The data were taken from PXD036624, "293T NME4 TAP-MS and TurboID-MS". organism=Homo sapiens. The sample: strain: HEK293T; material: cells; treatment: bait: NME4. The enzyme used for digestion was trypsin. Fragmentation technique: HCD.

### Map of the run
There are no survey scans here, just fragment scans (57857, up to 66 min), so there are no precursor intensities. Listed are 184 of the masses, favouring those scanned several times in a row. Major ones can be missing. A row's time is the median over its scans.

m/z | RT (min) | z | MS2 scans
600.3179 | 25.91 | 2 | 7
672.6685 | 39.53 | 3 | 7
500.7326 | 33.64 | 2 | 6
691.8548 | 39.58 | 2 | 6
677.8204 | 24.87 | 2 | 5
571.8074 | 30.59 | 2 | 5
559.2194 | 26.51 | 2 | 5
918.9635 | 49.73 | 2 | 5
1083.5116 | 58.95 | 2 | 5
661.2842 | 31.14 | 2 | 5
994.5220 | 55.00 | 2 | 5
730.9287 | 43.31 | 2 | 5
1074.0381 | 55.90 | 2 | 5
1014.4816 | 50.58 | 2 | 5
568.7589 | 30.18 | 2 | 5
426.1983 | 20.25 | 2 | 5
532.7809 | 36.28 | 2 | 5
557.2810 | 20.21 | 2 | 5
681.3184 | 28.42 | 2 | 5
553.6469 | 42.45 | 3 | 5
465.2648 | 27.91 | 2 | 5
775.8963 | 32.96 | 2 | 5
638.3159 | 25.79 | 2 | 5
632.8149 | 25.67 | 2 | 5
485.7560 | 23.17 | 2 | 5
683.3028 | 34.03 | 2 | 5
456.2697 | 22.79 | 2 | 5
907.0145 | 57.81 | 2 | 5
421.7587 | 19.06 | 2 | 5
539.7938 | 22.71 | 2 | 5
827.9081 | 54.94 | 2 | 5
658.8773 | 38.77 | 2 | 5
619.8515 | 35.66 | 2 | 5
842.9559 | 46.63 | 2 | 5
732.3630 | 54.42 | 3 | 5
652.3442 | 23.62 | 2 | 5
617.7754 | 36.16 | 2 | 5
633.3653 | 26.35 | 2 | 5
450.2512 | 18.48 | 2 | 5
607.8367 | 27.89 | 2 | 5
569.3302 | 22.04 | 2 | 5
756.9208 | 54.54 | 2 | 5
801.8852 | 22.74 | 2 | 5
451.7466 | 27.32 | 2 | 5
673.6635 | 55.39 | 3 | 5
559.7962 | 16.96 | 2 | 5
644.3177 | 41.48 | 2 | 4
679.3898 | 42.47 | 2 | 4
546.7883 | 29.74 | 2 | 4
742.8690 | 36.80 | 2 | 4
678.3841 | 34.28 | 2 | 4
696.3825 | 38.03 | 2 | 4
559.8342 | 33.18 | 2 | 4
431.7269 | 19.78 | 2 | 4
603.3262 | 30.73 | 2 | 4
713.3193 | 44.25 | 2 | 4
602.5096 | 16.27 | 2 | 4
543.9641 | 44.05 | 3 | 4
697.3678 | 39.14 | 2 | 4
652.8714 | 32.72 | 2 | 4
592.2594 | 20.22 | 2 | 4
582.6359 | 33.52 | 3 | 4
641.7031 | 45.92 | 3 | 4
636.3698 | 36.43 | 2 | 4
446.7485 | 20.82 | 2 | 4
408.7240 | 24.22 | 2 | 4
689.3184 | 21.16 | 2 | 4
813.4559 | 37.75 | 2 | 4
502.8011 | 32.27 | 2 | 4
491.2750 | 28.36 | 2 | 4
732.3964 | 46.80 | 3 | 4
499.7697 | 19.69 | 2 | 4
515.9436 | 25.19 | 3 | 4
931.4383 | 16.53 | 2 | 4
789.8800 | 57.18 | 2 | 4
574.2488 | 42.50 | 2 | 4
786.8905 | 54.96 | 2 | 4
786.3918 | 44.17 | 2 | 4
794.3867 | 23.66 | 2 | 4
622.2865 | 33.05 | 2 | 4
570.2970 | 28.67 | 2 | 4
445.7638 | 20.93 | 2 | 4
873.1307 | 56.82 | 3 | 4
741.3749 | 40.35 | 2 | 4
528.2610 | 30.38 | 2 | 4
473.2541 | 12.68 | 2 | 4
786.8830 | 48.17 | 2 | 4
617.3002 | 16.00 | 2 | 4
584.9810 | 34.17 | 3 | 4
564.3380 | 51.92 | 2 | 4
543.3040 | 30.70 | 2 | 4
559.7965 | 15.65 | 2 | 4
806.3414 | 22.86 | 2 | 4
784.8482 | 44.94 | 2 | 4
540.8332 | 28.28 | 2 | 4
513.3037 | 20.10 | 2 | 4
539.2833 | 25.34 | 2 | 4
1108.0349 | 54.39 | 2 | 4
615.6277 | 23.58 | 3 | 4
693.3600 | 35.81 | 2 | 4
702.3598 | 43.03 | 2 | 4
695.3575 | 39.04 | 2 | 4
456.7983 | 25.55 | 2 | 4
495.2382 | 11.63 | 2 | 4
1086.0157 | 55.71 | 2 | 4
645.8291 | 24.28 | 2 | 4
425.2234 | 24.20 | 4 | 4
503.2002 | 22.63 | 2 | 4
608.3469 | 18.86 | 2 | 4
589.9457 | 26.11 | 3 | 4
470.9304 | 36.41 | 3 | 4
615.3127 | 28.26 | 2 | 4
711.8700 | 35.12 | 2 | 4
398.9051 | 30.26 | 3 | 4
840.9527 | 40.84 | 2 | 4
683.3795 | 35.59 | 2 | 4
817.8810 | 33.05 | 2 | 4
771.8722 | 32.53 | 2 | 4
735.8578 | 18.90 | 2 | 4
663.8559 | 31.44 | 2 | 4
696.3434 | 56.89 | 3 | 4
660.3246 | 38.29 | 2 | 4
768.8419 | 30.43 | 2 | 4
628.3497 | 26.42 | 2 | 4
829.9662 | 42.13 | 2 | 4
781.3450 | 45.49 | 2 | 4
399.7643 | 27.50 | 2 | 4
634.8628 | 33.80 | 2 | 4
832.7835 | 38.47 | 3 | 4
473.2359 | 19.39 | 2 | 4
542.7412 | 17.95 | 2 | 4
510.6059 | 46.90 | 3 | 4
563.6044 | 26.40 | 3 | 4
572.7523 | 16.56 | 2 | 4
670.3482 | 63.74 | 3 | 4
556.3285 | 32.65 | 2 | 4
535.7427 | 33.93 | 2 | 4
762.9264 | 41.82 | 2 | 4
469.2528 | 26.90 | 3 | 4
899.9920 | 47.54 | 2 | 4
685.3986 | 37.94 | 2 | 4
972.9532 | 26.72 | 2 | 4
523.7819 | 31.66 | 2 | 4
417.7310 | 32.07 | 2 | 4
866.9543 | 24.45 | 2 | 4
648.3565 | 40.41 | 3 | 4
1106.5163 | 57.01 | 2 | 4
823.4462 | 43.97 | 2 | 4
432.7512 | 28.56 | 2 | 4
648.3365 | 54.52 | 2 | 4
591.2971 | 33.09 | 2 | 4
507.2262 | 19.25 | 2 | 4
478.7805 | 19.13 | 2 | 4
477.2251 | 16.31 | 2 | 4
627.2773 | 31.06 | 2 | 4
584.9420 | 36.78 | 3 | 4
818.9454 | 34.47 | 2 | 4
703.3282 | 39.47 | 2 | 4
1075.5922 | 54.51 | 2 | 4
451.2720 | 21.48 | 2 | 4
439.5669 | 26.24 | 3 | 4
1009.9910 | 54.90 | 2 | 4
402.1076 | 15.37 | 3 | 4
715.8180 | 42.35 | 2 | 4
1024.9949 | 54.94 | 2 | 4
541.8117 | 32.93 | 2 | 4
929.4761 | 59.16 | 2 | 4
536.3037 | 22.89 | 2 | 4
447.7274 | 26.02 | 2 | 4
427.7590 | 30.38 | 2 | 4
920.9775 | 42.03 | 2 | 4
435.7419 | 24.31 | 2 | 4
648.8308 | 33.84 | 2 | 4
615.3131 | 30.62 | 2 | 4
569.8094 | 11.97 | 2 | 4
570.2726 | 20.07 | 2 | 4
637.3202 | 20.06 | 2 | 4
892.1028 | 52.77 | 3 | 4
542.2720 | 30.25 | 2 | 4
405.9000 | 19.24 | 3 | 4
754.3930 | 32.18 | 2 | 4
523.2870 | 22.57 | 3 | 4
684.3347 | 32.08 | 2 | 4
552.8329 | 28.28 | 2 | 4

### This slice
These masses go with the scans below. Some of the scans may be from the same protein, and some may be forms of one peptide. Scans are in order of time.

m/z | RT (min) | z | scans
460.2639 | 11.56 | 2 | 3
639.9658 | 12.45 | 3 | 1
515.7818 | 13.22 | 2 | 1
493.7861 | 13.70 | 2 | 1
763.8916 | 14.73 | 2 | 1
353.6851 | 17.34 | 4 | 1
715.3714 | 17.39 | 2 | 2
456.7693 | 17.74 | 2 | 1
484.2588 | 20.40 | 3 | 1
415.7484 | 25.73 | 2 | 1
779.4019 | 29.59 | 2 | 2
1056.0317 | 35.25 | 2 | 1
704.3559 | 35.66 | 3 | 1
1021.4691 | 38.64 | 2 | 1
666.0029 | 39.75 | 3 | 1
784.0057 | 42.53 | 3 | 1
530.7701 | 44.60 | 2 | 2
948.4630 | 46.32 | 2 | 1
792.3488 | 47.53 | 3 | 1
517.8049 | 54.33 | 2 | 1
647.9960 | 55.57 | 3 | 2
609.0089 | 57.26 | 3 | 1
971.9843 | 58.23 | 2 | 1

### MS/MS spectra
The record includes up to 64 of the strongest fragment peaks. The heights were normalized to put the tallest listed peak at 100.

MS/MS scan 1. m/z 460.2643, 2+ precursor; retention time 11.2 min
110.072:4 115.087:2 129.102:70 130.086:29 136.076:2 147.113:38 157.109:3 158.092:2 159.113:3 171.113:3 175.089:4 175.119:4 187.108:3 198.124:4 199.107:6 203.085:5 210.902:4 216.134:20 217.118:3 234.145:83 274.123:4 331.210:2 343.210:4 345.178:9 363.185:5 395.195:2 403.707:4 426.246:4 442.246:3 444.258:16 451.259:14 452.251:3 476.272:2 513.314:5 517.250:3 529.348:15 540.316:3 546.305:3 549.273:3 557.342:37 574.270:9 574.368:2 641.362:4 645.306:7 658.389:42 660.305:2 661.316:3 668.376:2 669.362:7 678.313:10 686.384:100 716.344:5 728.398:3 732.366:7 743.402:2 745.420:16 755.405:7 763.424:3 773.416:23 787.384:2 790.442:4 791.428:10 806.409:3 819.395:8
Explained peaks: 129.102 [y1-H2O], 130.086 [y1-NH3], 147.113 [y1], 159.113 [internal-SV-CO], 187.108 [internal-SV], 216.134 [y2-H2O], 217.118 [y2-NH3], 234.145 [y2], 343.210 [b3], 345.178 [y3-H2O], 363.185 [y3], 426.246 [b4-H2O], 444.258 [b4], 451.259 [precursor-H2O(2+)], 476.272 [y4], 529.348 [a5], 540.316 [b5-NH3], 557.342 [b5], 658.389 [a6], 668.376 [b6-H2O], 669.362 [b6-NH3], 686.384 [b6], 745.420 [a7], 755.405 [b7-H2O], 763.424 [y7], 773.416 [b7]
Suggested sequence: RSVTLESK
Reliability: confident, 99%

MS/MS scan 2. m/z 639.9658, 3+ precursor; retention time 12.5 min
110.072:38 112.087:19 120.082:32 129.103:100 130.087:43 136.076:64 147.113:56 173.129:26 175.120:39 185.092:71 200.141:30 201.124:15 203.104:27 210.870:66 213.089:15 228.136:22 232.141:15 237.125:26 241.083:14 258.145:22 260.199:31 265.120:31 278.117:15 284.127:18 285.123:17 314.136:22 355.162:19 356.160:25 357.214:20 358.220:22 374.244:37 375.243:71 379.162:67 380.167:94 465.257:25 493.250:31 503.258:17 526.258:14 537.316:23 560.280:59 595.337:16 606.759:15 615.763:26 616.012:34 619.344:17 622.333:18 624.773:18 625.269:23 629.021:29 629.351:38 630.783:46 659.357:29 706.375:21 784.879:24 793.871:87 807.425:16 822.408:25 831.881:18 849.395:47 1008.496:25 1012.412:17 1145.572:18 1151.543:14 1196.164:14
Explained peaks: 110.072 [Imm-H], 112.087 [Imm-R-NH3], 175.120 [y1], 185.092 [b2-H2O], 203.104 [b2], 314.136 [b3-H2O], 355.162 [internal-PEQ], 606.759 [b11(2+)], 619.344 [y5], 706.375 [y6], 784.879 [y14-H2O(2+)], 793.871 [y14(2+)], 807.425 [y7], 849.395 [y15-H2O(2+)], 1008.496 [y9], 1145.572 [y10]
Suggested sequence: TTEPEQSHSNTSTLTER
Reliability: confident, 99%

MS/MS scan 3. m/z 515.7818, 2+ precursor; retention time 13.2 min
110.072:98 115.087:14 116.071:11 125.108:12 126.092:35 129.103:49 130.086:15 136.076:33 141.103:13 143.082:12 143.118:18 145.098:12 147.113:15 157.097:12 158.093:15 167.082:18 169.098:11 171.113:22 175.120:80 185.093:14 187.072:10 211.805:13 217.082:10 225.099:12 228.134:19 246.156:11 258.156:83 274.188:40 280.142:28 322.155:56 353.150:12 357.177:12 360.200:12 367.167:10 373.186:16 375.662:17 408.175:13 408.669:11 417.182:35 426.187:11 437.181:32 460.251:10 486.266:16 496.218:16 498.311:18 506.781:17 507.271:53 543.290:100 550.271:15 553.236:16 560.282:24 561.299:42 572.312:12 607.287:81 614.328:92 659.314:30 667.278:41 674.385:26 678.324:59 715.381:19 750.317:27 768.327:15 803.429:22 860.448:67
Explained peaks: 143.118 [a1], 158.093 [y1-NH3], 171.113 [b1], 175.120 [y1], 228.134 [b2], 274.188 [y2], 357.177 [b3], 460.251 [y4], 506.781 [precursor-H2O(2+)], 507.271 [precursor-NH3(2+)], 543.290 [y5-H2O], 561.299 [y5], 674.385 [y6], 803.429 [y7], 860.448 [y8]
Suggested sequence: (ac)-KGEITGEVR
Reliability: fairly confident, 85%
Alternatives: (ac)-KGELTGEVR - doubtful, 5%
The I/L forms fit the peaks equally well.

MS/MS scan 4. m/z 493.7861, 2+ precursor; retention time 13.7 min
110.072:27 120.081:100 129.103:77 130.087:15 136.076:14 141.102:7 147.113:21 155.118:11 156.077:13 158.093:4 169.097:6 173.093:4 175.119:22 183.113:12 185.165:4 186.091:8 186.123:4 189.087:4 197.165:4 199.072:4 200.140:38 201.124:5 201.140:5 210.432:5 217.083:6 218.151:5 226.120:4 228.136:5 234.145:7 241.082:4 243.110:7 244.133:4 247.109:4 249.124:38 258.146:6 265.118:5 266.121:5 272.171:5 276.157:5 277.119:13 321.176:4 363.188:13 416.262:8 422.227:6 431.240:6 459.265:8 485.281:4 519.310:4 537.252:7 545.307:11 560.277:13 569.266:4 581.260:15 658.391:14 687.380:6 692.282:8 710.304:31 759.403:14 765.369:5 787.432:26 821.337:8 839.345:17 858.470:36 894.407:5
Explained peaks: 158.093 [y1-NH3], 175.119 [y1], 183.113 [b2-NH3], 200.140 [b2], 201.140 [b2 M+1], 416.262 [y4], 545.307 [y5], 658.391 [y6], 787.432 [y7], 858.470 [y8]
Suggested sequence: KAELEAAVR
Reliability: confident, 99%

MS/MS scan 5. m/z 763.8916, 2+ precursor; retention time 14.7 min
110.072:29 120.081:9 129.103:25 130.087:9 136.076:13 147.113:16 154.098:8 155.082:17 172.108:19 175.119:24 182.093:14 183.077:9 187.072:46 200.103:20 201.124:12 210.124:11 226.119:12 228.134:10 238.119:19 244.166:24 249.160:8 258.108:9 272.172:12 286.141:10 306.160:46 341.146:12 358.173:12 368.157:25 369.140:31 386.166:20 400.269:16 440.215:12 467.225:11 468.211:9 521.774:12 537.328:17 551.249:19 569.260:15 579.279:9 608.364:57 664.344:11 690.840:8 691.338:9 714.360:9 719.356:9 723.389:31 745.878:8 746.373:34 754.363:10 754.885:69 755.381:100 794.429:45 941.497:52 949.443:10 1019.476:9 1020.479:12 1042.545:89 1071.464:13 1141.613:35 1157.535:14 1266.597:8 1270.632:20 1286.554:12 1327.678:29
Explained peaks: 110.072 [Imm-H], 120.081 [Imm-F], 129.103 [y1-H2O], 130.087 [y1-NH3], 147.113 [y1], 172.108 [a2], 182.093 [b2-H2O], 183.077 [b2-NH3], 187.072 [internal-GE], 200.103 [b2], 201.124 [internal-VT], 244.166 [y2], 258.108 [internal-AGE], 286.141 [internal-GEV], 358.173 [a4], 368.157 [b4-H2O], 369.140 [b4-NH3], 386.166 [b4], 400.269 [y3], 467.225 [b5-H2O], 468.211 [b5-NH3], 521.774 [y9(2+)], 537.328 [y4], 569.260 [b6-NH3], 608.364 [y5], 664.344 [y12(2+)], 690.840 [b13(2+)], 691.338 [b13(2+) M+1], 723.389 [y6], 754.885 [precursor-H2O(2+)], 755.381 [precursor-NH3(2+)], 794.429 [y7], 941.497 [y8], 1042.545 [y9], 1141.613 [y10], 1266.597 [b12-NH3], 1327.678 [y12]
Suggested sequence: QAGEVTFADAHRPK
Reliability: confident, 99%

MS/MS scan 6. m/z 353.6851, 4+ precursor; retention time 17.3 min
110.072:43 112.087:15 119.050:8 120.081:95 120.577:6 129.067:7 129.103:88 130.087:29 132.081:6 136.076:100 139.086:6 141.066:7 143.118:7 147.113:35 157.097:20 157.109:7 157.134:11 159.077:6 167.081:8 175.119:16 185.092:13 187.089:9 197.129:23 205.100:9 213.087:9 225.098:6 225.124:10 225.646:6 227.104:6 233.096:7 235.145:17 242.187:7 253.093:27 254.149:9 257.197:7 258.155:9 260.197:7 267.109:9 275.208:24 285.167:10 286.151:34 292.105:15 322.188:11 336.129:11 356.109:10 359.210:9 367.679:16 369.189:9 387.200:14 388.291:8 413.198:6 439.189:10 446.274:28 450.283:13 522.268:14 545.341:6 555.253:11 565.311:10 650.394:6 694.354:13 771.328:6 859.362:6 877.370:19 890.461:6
Explained peaks: 112.087 [Imm-R-NH3], 120.081 [Imm-F], 129.103 [y1-H2O], 130.087 [y1-NH3], 136.076 [Imm-Y], 147.113 [y1], 257.197 [y2-H2O], 258.155 [a2], 275.208 [y2], 286.151 [b2], 369.189 [b3-H2O], 387.200 [b3], 388.291 [y3], 439.189 [b7(2+)], 650.394 [y5], 859.362 [b7-H2O], 877.370 [b7]
Suggested sequence: RETYT(-h2o)EDFIKK
Reliability: tentative, 50%
Alternatives: RETYTE(-h2o)DFIKK - doubtful, 20%; RETYTED(-h2o)FIKK - doubtful, 10%; something else - doubtful, 20%
The peaks do not settle the modification site.

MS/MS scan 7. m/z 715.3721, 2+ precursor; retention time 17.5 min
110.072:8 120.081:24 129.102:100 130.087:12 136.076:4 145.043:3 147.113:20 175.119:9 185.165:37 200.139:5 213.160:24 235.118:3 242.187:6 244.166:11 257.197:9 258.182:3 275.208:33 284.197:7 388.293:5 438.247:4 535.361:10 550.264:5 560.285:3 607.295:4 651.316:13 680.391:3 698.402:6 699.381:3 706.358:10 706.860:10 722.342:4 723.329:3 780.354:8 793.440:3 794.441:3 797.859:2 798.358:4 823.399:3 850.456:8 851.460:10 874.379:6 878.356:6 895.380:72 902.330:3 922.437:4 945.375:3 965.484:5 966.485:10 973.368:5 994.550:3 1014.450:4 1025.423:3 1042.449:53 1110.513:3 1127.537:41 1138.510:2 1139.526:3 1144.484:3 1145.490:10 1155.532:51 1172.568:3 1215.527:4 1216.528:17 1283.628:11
Explained peaks: 120.081 [Imm-F], 129.102 [y1-H2O], 130.087 [y1-NH3], 136.076 [Imm-Y], 147.113 [y1], 242.187 [internal-IK], 257.197 [y2-H2O], 258.182 [y2-NH3], 275.208 [y2], 388.293 [y3], 535.361 [y4], 550.264 [b4], 651.316 [b5], 706.860 [precursor-NH3(2+)], 780.354 [b6], 878.356 [b7-NH3], 895.380 [b7], 1014.450 [a8], 1025.423 [b8-NH3], 1042.449 [b8], 1127.537 [a9], 1138.510 [b9-NH3], 1155.532 [b9], 1283.628 [b10]
Suggested sequence: RETYTEDFIKK
Reliability: confident, 99%

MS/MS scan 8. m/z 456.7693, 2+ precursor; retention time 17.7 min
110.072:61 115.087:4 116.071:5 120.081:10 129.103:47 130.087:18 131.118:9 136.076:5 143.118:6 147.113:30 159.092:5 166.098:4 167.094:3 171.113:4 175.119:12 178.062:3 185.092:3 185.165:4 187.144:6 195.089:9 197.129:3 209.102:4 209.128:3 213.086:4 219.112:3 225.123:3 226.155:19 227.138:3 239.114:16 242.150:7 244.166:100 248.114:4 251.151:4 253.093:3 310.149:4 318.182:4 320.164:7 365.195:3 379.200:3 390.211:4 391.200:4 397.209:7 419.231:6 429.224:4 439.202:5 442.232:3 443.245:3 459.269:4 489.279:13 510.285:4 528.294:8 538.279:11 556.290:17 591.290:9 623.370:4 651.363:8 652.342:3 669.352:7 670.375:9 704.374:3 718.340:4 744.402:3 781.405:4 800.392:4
Explained peaks: 110.072 [Imm-H], 120.081 [Imm-F], 129.103 [y1-H2O], 130.087 [y1-NH3], 147.113 [y1], 219.112 [internal-AF], 226.155 [y2-H2O], 227.138 [y2-NH3], 239.114 [b2], 244.166 [y2], 310.149 [b3], 318.182 [internal-AFV], 320.164 [internal-TAF], 419.231 [internal-TAFV], 528.294 [a5], 538.279 [b5-H2O], 556.290 [b5], 651.363 [b6-H2O]
Suggested sequence: HTAFVIPK
Reliability: confident, 98%

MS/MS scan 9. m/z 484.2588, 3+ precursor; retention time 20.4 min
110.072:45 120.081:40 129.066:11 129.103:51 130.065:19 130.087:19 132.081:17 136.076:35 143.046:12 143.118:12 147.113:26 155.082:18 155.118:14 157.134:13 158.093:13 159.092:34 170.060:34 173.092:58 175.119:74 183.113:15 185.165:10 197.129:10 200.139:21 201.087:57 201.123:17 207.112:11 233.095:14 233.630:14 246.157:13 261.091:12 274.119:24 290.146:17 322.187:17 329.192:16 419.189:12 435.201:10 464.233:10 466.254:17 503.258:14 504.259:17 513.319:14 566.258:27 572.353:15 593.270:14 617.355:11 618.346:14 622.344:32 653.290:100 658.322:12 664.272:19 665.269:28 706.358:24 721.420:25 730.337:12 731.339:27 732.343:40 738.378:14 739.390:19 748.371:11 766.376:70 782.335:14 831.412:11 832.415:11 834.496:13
Explained peaks: 110.072 [Imm-H], 129.066 [b2], 158.093 [y1-NH3], 175.119 [y1], 233.630 [y4(2+)], 329.192 [y3], 466.254 [y4], 622.344 [y6], 834.496 [y8]
Suggested sequence: AGNNM(ox)LLVGVHGPR
Reliability: confident, 99%
Looks chimeric with: AEISFEDR [z=2] - 201.087 [b2], 290.146 [y2], 419.189 [y3], 566.258 [y4], 653.290 [y5], 766.376 [y6]

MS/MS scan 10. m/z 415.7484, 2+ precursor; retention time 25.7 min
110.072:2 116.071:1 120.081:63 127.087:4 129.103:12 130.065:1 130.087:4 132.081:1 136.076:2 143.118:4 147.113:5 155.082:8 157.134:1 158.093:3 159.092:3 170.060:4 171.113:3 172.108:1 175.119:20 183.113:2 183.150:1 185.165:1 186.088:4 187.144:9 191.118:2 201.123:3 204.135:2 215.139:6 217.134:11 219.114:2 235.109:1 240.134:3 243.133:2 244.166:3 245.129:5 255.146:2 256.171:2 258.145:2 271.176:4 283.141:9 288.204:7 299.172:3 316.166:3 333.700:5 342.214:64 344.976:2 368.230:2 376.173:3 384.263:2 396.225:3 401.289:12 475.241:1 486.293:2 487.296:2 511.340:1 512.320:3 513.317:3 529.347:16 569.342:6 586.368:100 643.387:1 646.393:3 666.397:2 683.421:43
Explained peaks: 120.081 [Imm-F], 127.087 [internal-PG-CO], 155.082 [internal-PG], 158.093 [y1-NH3], 175.119 [y1], 186.088 [internal-GQ], 217.134 [a2], 245.129 [b2], 271.176 [y2-NH3], 283.141 [internal-PGQ], 288.204 [y2], 299.172 [internal-GQI], 333.700 [y6-NH3(2+)], 342.214 [y6(2+)], 384.263 [y3-NH3], 396.225 [internal-PGQI], 401.289 [y3], 511.340 [y4-H2O], 512.320 [y4-NH3], 529.347 [y4], 569.342 [y5-NH3], 586.368 [y5], 666.397 [y6-NH3], 683.421 [y6]
Suggested sequence: FPGQILR
Reliability: confident, 99%

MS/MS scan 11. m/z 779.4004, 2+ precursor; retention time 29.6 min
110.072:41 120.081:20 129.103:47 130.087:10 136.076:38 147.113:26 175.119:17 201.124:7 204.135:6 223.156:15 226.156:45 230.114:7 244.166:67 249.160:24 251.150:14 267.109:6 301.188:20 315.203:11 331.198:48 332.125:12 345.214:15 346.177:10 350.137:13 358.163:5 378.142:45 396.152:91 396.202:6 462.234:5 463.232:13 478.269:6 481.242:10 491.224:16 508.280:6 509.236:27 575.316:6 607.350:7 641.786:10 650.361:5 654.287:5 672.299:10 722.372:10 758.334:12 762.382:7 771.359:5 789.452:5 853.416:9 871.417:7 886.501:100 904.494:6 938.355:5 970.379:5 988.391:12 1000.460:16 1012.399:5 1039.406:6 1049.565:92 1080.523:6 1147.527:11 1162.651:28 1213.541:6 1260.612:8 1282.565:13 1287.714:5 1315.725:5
Explained peaks: 110.072 [Imm-H], 136.076 [Imm-Y], 175.119 [y1], 223.156 [internal-HI-CO], 251.150 [internal-HI], 267.109 [internal-EH], 378.142 [b3-H2O], 396.152 [b3], 462.234 [y4], 481.242 [a4], 491.224 [b4-H2O], 509.236 [b4], 575.316 [y5], 650.361 [y11(2+)], 654.287 [b5-H2O], 672.299 [b5], 789.452 [y7], 886.501 [y8], 1049.565 [y9], 1162.651 [y10]
Suggested sequence: EEHIYPTIIGTER
Reliability: confident, 99%

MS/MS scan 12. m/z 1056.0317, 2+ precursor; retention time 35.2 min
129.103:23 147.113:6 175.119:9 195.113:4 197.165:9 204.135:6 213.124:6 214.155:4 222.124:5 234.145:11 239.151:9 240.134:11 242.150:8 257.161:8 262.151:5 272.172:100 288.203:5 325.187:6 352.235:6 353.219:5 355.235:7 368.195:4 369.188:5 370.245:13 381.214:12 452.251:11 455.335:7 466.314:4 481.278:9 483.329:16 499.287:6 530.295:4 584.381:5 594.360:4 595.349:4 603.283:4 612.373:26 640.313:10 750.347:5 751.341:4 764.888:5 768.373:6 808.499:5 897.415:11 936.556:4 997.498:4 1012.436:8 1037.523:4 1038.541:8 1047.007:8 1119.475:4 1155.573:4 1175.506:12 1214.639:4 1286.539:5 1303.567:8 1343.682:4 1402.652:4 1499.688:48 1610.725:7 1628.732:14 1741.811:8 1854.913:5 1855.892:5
Explained peaks: 129.103 [y1-H2O], 147.113 [y1], 214.155 [internal-QL-CO], 234.145 [y2], 239.151 [b2-H2O], 240.134 [b2-NH3], 242.150 [internal-QL], 257.161 [b2], 325.187 [internal-PVQ], 352.235 [b3-H2O], 353.219 [b3-NH3], 355.235 [internal-QLI], 370.245 [b3], 381.214 [y3], 452.251 [y4], 455.335 [a4], 483.329 [b4], 584.381 [a5], 594.360 [b5-H2O], 595.349 [b5-NH3], 603.283 [internal-PVQYD], 612.373 [b5], 640.313 [y6], 750.347 [y13(2+)], 751.341 [y7-NH3], 764.888 [b13(2+)], 768.373 [y7], 808.499 [b7], 897.415 [y8], 936.556 [b8], 1012.436 [y9], 1175.506 [y10], 1214.639 [b10], 1286.539 [y11-NH3], 1303.567 [y11], 1343.682 [b11], 1499.688 [y13], 1610.725 [y14-H2O], 1628.732 [y14], 1741.811 [y15], 1854.913 [y16]
Suggested sequence: KQLIEPVQYDEQGMAFSK
Reliability: confident, 99%

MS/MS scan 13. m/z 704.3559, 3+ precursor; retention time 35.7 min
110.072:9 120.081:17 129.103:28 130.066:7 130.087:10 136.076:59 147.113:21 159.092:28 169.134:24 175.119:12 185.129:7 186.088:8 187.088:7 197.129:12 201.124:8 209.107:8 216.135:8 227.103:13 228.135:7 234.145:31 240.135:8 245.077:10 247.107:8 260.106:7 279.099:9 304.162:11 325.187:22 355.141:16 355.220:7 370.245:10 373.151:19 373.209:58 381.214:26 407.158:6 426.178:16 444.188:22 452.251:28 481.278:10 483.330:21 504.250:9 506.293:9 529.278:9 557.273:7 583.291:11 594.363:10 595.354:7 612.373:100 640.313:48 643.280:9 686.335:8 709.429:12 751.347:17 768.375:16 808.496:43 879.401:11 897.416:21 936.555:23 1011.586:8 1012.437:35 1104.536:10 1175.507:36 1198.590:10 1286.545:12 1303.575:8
The same neutral mass as scan 12, at another charge and at about the same time. Recurring here: that scan's y3, y4, y6, y7, y8, y9, y10 and y11.
Explained peaks: 120.081 [Imm-F], 129.103 [y1-H2O], 130.087 [y1-NH3], 136.076 [Imm-Y], 147.113 [y1], 169.134 [internal-PV-CO], 186.088 [internal-QG], 197.129 [internal-PV], 216.135 [y2-H2O], 227.103 [internal-EP], 228.135 [internal-VQ], 234.145 [y2], 240.135 [b2-NH3], 245.077 [internal-DE], 260.106 [internal-GMA], 279.099 [internal-YD], 325.187 [internal-PVQ], 355.220 [b6(2+)], 370.245 [b3], 381.214 [y3], 407.158 [internal-QYD], 452.251 [y4], 483.330 [b4], 583.291 [y5], 594.363 [b5-H2O], 612.373 [b5], 640.313 [y6], 643.280 [y11-H2O(2+)], 709.429 [b6], 751.347 [y7-NH3], 768.375 [y7], 808.496 [b7], 879.401 [y8-H2O], 897.416 [y8], 936.555 [b8], 1012.437 [y9], 1175.507 [y10], 1286.545 [y11-NH3], 1303.575 [y11]
Suggested sequence: KQLIEPVQYDEQGMAFSK
Reliability: confident, 99%

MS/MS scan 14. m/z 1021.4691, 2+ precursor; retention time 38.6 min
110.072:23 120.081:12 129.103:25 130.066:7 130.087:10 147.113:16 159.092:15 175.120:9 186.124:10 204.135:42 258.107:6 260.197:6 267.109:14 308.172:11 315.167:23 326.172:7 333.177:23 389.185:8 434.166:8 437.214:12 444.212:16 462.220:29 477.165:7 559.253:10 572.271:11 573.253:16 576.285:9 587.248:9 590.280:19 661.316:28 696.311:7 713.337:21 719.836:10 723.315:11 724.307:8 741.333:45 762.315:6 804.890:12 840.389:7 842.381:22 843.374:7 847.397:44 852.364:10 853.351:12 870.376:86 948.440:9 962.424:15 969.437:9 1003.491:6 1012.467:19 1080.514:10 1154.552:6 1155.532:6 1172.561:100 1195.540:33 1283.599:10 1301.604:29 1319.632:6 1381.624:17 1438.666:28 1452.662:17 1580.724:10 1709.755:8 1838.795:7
Explained peaks: 110.072 [Imm-H], 120.081 [Imm-F], 129.103 [y1-H2O], 130.087 [y1-NH3], 147.113 [y1], 159.092 [Imm-W], 186.124 [y2-H2O], 204.135 [y2], 258.107 [internal-QE], 267.109 [internal-HE], 308.172 [internal-GLH], 315.167 [y3-H2O], 326.172 [internal-PLD], 333.177 [y3], 434.166 [b4], 437.214 [internal-GLHE], 444.212 [y4-H2O], 462.220 [y4], 572.271 [y5-H2O], 573.253 [y5-NH3], 587.248 [b6-NH3], 590.280 [y5], 661.316 [y6], 713.337 [a7], 719.836 [y12(2+)], 724.307 [b7-NH3], 741.333 [b7], 804.890 [y14(2+)], 842.381 [a8], 847.397 [y7], 852.364 [b8-H2O], 853.351 [b8-NH3], 870.376 [b8], 962.424 [y8], 1012.467 [precursor-H2O(2+)], 1080.514 [b10], 1154.552 [y10-H2O], 1155.532 [y10-NH3], 1172.561 [y10], 1195.540 [b11], 1283.599 [y11-H2O], 1301.604 [y11], 1381.624 [b12], 1438.666 [y12], 1452.662 [b13], 1580.724 [b14], 1709.755 [b15], 1838.795 [b16]
Suggested sequence: FGNDGLHEPLDWAQEEGK
Reliability: confident, 99%

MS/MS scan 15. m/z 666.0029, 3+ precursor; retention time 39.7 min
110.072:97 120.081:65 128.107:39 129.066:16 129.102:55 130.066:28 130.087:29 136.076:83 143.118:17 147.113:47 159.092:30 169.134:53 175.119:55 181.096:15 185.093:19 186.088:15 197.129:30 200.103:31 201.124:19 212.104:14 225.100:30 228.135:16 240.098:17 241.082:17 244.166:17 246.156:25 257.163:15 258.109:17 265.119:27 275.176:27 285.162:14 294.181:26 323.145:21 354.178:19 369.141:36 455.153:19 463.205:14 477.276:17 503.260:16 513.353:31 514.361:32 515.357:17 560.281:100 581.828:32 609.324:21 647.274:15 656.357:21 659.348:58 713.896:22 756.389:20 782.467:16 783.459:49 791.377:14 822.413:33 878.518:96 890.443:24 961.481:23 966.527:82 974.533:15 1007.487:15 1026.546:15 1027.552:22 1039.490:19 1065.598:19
Explained peaks: 110.072 [Imm-H], 129.102 [y1-H2O], 130.087 [y1-NH3], 147.113 [y1], 240.098 [b2-H2O], 241.082 [b2-NH3], 257.163 [y2-H2O], 258.109 [b2], 275.176 [y2], 369.141 [b3-NH3], 756.389 [y14(2+)], 791.377 [y6], 890.443 [y7], 961.481 [y8]
Suggested sequence: QEQVTAAVAHAVEQQMQK
Reliability: fairly confident, 90%

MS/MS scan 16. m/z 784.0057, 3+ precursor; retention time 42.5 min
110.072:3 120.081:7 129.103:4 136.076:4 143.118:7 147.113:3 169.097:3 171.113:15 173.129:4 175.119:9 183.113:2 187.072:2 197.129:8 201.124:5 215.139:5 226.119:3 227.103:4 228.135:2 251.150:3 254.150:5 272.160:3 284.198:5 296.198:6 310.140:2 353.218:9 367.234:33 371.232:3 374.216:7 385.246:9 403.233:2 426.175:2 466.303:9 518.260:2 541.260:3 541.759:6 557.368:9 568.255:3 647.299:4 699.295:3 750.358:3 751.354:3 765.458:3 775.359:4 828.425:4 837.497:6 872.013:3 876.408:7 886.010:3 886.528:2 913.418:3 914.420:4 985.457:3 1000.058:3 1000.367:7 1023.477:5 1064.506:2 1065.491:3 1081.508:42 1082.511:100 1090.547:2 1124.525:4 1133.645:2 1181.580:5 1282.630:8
Explained peaks: 110.072 [Imm-H], 120.081 [Imm-F], 175.119 [y1], 251.150 [b2], 403.233 [y3], 518.260 [y4], 568.255 [b5], 647.299 [y5], 699.295 [b6], 775.359 [y6], 876.408 [y7], 1023.477 [y8], 1124.525 [y9]
Suggested sequence: HLAN(deam)MMGEDPETFTQEDIDR
Reliability: fairly confident, 85%
Alternatives: something else - doubtful, 15%

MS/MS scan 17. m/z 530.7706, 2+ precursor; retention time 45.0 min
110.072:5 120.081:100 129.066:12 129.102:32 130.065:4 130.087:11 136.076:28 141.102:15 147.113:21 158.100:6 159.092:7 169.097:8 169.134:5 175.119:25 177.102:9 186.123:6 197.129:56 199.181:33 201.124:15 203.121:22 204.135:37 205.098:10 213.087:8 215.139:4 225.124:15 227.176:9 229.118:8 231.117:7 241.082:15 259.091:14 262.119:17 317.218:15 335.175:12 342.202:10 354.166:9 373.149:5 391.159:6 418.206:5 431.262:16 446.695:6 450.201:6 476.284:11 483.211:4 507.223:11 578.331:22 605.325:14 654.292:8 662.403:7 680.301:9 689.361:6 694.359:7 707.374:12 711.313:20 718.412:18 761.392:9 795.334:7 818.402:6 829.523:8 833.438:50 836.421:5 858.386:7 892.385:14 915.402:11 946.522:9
Explained peaks: 120.081 [Imm-F], 129.102 [y1-H2O], 130.087 [y1-NH3], 147.113 [y1], 186.123 [y2-H2O], 197.129 [a2], 204.135 [y2], 225.124 [b2], 317.218 [y3], 354.166 [b3], 373.149 [internal-EFN-H2O], 391.159 [internal-EFN], 431.262 [y4], 483.211 [b4], 578.331 [y5], 689.361 [y6-H2O], 707.374 [y6], 818.402 [y7-H2O], 836.421 [y7]
Suggested sequence: (pyro)-QIEEFNIGK
Reliability: confident, 99%

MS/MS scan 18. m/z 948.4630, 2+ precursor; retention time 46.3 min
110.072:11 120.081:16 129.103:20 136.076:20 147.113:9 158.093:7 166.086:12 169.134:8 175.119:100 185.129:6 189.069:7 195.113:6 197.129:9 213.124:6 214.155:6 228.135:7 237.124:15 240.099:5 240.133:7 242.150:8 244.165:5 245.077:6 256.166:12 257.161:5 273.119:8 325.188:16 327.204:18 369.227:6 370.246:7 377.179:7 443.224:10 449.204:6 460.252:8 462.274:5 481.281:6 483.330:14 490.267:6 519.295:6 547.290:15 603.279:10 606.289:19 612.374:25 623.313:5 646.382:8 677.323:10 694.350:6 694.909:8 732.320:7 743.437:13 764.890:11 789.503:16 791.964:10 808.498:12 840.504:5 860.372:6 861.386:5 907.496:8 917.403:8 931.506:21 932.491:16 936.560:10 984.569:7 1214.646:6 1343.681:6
Compared with scan 13, the neutral mass is about 215.13 Da lighter. The peaks in common include scan 13's b3, b4, b5, b7 and b8. Shifted by that mass: that scan's y4 to 237.124 (y2 here).
Explained peaks: 120.081 [Imm-F], 136.076 [Imm-Y], 166.086 [y1], 237.124 [y2], 240.133 [b2-NH3], 257.161 [b2], 325.188 [internal-PVQ], 370.246 [b3], 483.330 [b4], 603.279 [internal-PVQYD], 612.374 [b5], 732.320 [internal-PVQYDE], 764.890 [b13(2+)], 808.498 [b7], 936.560 [b8], 1214.646 [b10], 1343.681 [b11]
Suggested sequence: KQLIEPVQYDEQGMAF
Reliability: confident, 99%

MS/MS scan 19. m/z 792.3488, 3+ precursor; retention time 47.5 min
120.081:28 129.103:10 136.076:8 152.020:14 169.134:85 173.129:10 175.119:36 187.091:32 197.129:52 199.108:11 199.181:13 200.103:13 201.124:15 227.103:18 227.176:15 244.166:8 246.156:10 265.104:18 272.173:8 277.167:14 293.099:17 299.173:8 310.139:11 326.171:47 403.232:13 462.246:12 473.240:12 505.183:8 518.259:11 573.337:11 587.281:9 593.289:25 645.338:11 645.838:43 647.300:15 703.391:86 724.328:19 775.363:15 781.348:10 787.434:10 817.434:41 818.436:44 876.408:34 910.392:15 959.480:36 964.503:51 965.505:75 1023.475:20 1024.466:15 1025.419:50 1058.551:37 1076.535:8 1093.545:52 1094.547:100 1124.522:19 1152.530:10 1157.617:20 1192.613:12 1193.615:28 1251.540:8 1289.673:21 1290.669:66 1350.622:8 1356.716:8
Against scan 16, the neutral mass is about 25.03 Da heavier. The peaks in common include that scan's y1, y3, y4, y5, y6, y7, y8 and y9. Moved by the same mass: scan 16's b5 to 593.289, b6 to 724.328.
Explained peaks: 120.081 [Imm-F], 175.119 [y1], 277.167 [b2], 299.173 [internal-LAN], 403.232 [y3], 462.246 [b4], 518.259 [y4], 593.289 [b5], 647.300 [y5], 724.328 [b6], 775.363 [y6], 781.348 [b7], 876.408 [y7], 910.392 [b8], 1023.475 [y8], 1025.419 [b9], 1124.522 [y9], 1350.622 [y11]
Suggested sequence: (+26)-HLANMMGEDPETFTQEDIDR
Reliability: leaning, 75%
Alternatives: something else - doubtful, 25%

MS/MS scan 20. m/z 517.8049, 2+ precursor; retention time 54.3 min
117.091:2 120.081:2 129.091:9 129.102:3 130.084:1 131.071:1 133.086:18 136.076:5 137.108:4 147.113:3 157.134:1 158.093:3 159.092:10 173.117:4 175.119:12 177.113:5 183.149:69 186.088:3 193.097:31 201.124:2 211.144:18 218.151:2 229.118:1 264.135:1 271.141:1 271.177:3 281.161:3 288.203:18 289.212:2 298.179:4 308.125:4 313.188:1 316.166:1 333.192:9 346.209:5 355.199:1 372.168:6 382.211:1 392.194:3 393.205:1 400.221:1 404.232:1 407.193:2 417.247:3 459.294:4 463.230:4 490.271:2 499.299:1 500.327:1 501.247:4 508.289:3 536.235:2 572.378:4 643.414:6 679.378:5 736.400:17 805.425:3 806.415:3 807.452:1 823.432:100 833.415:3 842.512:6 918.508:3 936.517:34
Explained peaks: 129.102 [y1-H2O], 130.084 [y1-NH3], 147.113 [y1], 183.149 [a2], 201.124 [y2-NH3], 211.144 [b2], 218.151 [y2], 298.179 [a3], 313.188 [internal-QLA], 459.294 [y4], 463.230 [b4], 572.378 [y5]
Suggested sequence: IPDHLQLAK
Reliability: confident, 98%

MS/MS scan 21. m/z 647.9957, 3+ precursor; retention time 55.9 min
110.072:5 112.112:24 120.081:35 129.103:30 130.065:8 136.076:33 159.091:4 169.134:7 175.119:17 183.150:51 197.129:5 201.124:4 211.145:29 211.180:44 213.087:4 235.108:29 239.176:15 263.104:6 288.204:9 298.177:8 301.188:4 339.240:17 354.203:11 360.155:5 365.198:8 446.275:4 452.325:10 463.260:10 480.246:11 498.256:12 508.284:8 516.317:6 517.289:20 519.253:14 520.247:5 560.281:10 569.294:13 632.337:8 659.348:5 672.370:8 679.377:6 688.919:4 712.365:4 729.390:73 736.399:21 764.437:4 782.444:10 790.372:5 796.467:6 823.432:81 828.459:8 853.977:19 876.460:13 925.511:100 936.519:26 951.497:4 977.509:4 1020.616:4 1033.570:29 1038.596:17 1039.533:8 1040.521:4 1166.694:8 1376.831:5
Explained peaks: 120.081 [Imm-F], 136.076 [Imm-Y], 175.119 [y1], 365.198 [y6(2+)], 519.253 [y4], 632.337 [y5], 712.365 [y6-NH3], 729.390 [y6], 790.372 [b7], 876.460 [y7]
Suggested sequence: VNGIDYQLYFPITQDR
Reliability: fairly confident, 90%

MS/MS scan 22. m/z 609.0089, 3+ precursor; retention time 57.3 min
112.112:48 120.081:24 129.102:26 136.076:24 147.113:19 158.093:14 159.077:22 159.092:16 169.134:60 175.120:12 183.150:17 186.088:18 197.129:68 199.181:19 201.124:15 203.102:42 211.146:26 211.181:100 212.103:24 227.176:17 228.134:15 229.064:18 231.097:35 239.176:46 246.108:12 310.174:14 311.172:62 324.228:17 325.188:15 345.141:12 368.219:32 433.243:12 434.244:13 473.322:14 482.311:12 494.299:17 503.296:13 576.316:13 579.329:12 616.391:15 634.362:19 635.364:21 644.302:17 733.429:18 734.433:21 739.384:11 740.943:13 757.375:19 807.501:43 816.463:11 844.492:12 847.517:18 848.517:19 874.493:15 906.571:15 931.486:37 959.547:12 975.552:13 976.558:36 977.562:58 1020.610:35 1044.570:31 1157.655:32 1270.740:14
Explained peaks: 158.093 [y1-NH3], 175.120 [y1], 203.102 [a2], 231.097 [b2], 345.141 [b3], 473.322 [y4], 494.299 [y13(3+)], 579.329 [y10(2+)], 740.943 [y13(2+)], 816.463 [y7], 931.486 [y8], 1044.570 [y9], 1157.655 [y10], 1270.740 [y11]
Suggested sequence: TENPLILIDEVDKIGR
Reliability: confident, 99%

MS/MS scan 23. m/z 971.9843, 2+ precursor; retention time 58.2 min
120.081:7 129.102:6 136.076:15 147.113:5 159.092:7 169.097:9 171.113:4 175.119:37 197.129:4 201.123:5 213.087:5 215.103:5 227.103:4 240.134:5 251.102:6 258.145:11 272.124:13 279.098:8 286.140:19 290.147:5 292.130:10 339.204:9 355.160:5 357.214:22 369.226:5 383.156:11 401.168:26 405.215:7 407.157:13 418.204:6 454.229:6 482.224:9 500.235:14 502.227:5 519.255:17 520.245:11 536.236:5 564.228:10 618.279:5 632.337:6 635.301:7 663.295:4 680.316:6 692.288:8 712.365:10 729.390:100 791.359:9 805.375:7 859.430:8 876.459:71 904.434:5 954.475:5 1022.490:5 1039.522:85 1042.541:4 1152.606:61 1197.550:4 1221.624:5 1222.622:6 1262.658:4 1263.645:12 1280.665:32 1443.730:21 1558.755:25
Relative to scan 21, the neutral mass is about 0.99 Da heavier. Recurring here: scan 21's y1, y4, y5, y6 and y7. Shifted by that mass: scan 21's b7 to 791.359.
Explained peaks: 120.081 [Imm-F], 136.076 [Imm-Y], 171.113 [internal-GI], 175.119 [y1], 215.103 [b2], 251.102 [internal-DY-CO], 272.124 [b3], 279.098 [internal-DY], 286.140 [internal-N(deam)GI], 290.147 [y2], 292.130 [internal-YQ], 401.168 [internal-N(deam)GID], 405.215 [internal-YQL], 407.157 [internal-DYQ], 418.204 [y3], 482.224 [b5-H2O], 500.235 [b5], 502.227 [y4-NH3], 519.255 [y4], 632.337 [y5], 635.301 [a6], 663.295 [b6], 712.365 [y6-NH3], 729.390 [y6], 791.359 [b7], 859.430 [y7-NH3], 876.459 [y7], 904.434 [b8], 1022.490 [y8-NH3], 1039.522 [y8], 1152.606 [y9], 1197.550 [b10-NH3], 1262.658 [y10-H2O], 1263.645 [y10-NH3], 1280.665 [y10], 1443.730 [y11], 1558.755 [y12]
Suggested sequence: VN(deam)GIDYQLYFPITQDR
Reliability: confident, 98%

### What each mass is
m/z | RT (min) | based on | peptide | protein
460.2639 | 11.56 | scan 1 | RSVTLESK | MRPS9
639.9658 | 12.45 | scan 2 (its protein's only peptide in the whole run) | TTEPEQSHSNTSTLTER | RALGAPA1 (rests on one peptide)
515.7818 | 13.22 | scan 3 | (ac)-KGEITGEVR | FLNA (or a close relative)
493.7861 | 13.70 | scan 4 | KAELEAAVR | RPAP2
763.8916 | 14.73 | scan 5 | QAGEVTFADAHRPK | SRSF5
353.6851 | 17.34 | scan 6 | RETYT(-h2o)EDFIKK (site uncertain) | MRPS9
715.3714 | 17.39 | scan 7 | RETYTEDFIKK | MRPS9
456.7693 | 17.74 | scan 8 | HTAFVIPK | MRPS9
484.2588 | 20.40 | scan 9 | AGNNM(ox)LLVGVHGPR | FLNA
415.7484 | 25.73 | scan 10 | FPGQILR | TRMT61B
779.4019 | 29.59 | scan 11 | EEHIYPTIIGTER | PUS1
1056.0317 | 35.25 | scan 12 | KQLIEPVQYDEQGMAFSK | MRPS9
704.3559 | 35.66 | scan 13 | KQLIEPVQYDEQGMAFSK | MRPS9
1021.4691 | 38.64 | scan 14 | FGNDGLHEPLDWAQEEGK | PUS1
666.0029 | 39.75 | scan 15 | QEQVTAAVAHAVEQQMQK | CHERP
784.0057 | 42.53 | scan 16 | HLAN(deam)MMGEDPETFTQEDIDR | MRPS9
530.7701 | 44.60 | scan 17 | (pyro)-QIEEFNIGK | MRPS9
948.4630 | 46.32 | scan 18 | KQLIEPVQYDEQGMAF | MRPS9
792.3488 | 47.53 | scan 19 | (+26)-HLANMMGEDPETFTQEDIDR (uncertain) | MRPS9, if the peptide is right
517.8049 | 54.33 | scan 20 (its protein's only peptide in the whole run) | IPDHLQLAK | CDON (rests on one peptide)
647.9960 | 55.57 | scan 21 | VNGIDYQLYFPITQDR | MRPS9
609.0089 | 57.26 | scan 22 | TENPLILIDEVDKIGR | LONP1
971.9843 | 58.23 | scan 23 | VN(deam)GIDYQLYFPITQDR | MRPS9

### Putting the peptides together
- Scans 1, 6, 7, 8, 12, 13, 16, 17, 18, 21 and 23: 8 peptides of Small ribosomal subunit protein uS9m (MRPS9, P82933). These scans cover residues 51-58, 66-85, 87-106, 246-271 and 295-310 of its 396 residues. Scan 19 may belong here too.
- Scans 3 and 9: 2 peptides of Filamin-A (FLNA, P21333). These scans cover residues 1801-1809 and 2585-2598 of its 2647 residues. 1 of the peptides could also come from a close relative.
- Scans 11 and 14: 2 peptides of Pseudouridylate synthase 1 homolog (PUS1, Q9Y606). These scans cover residues 347-364 and 370-382 of its 427 residues.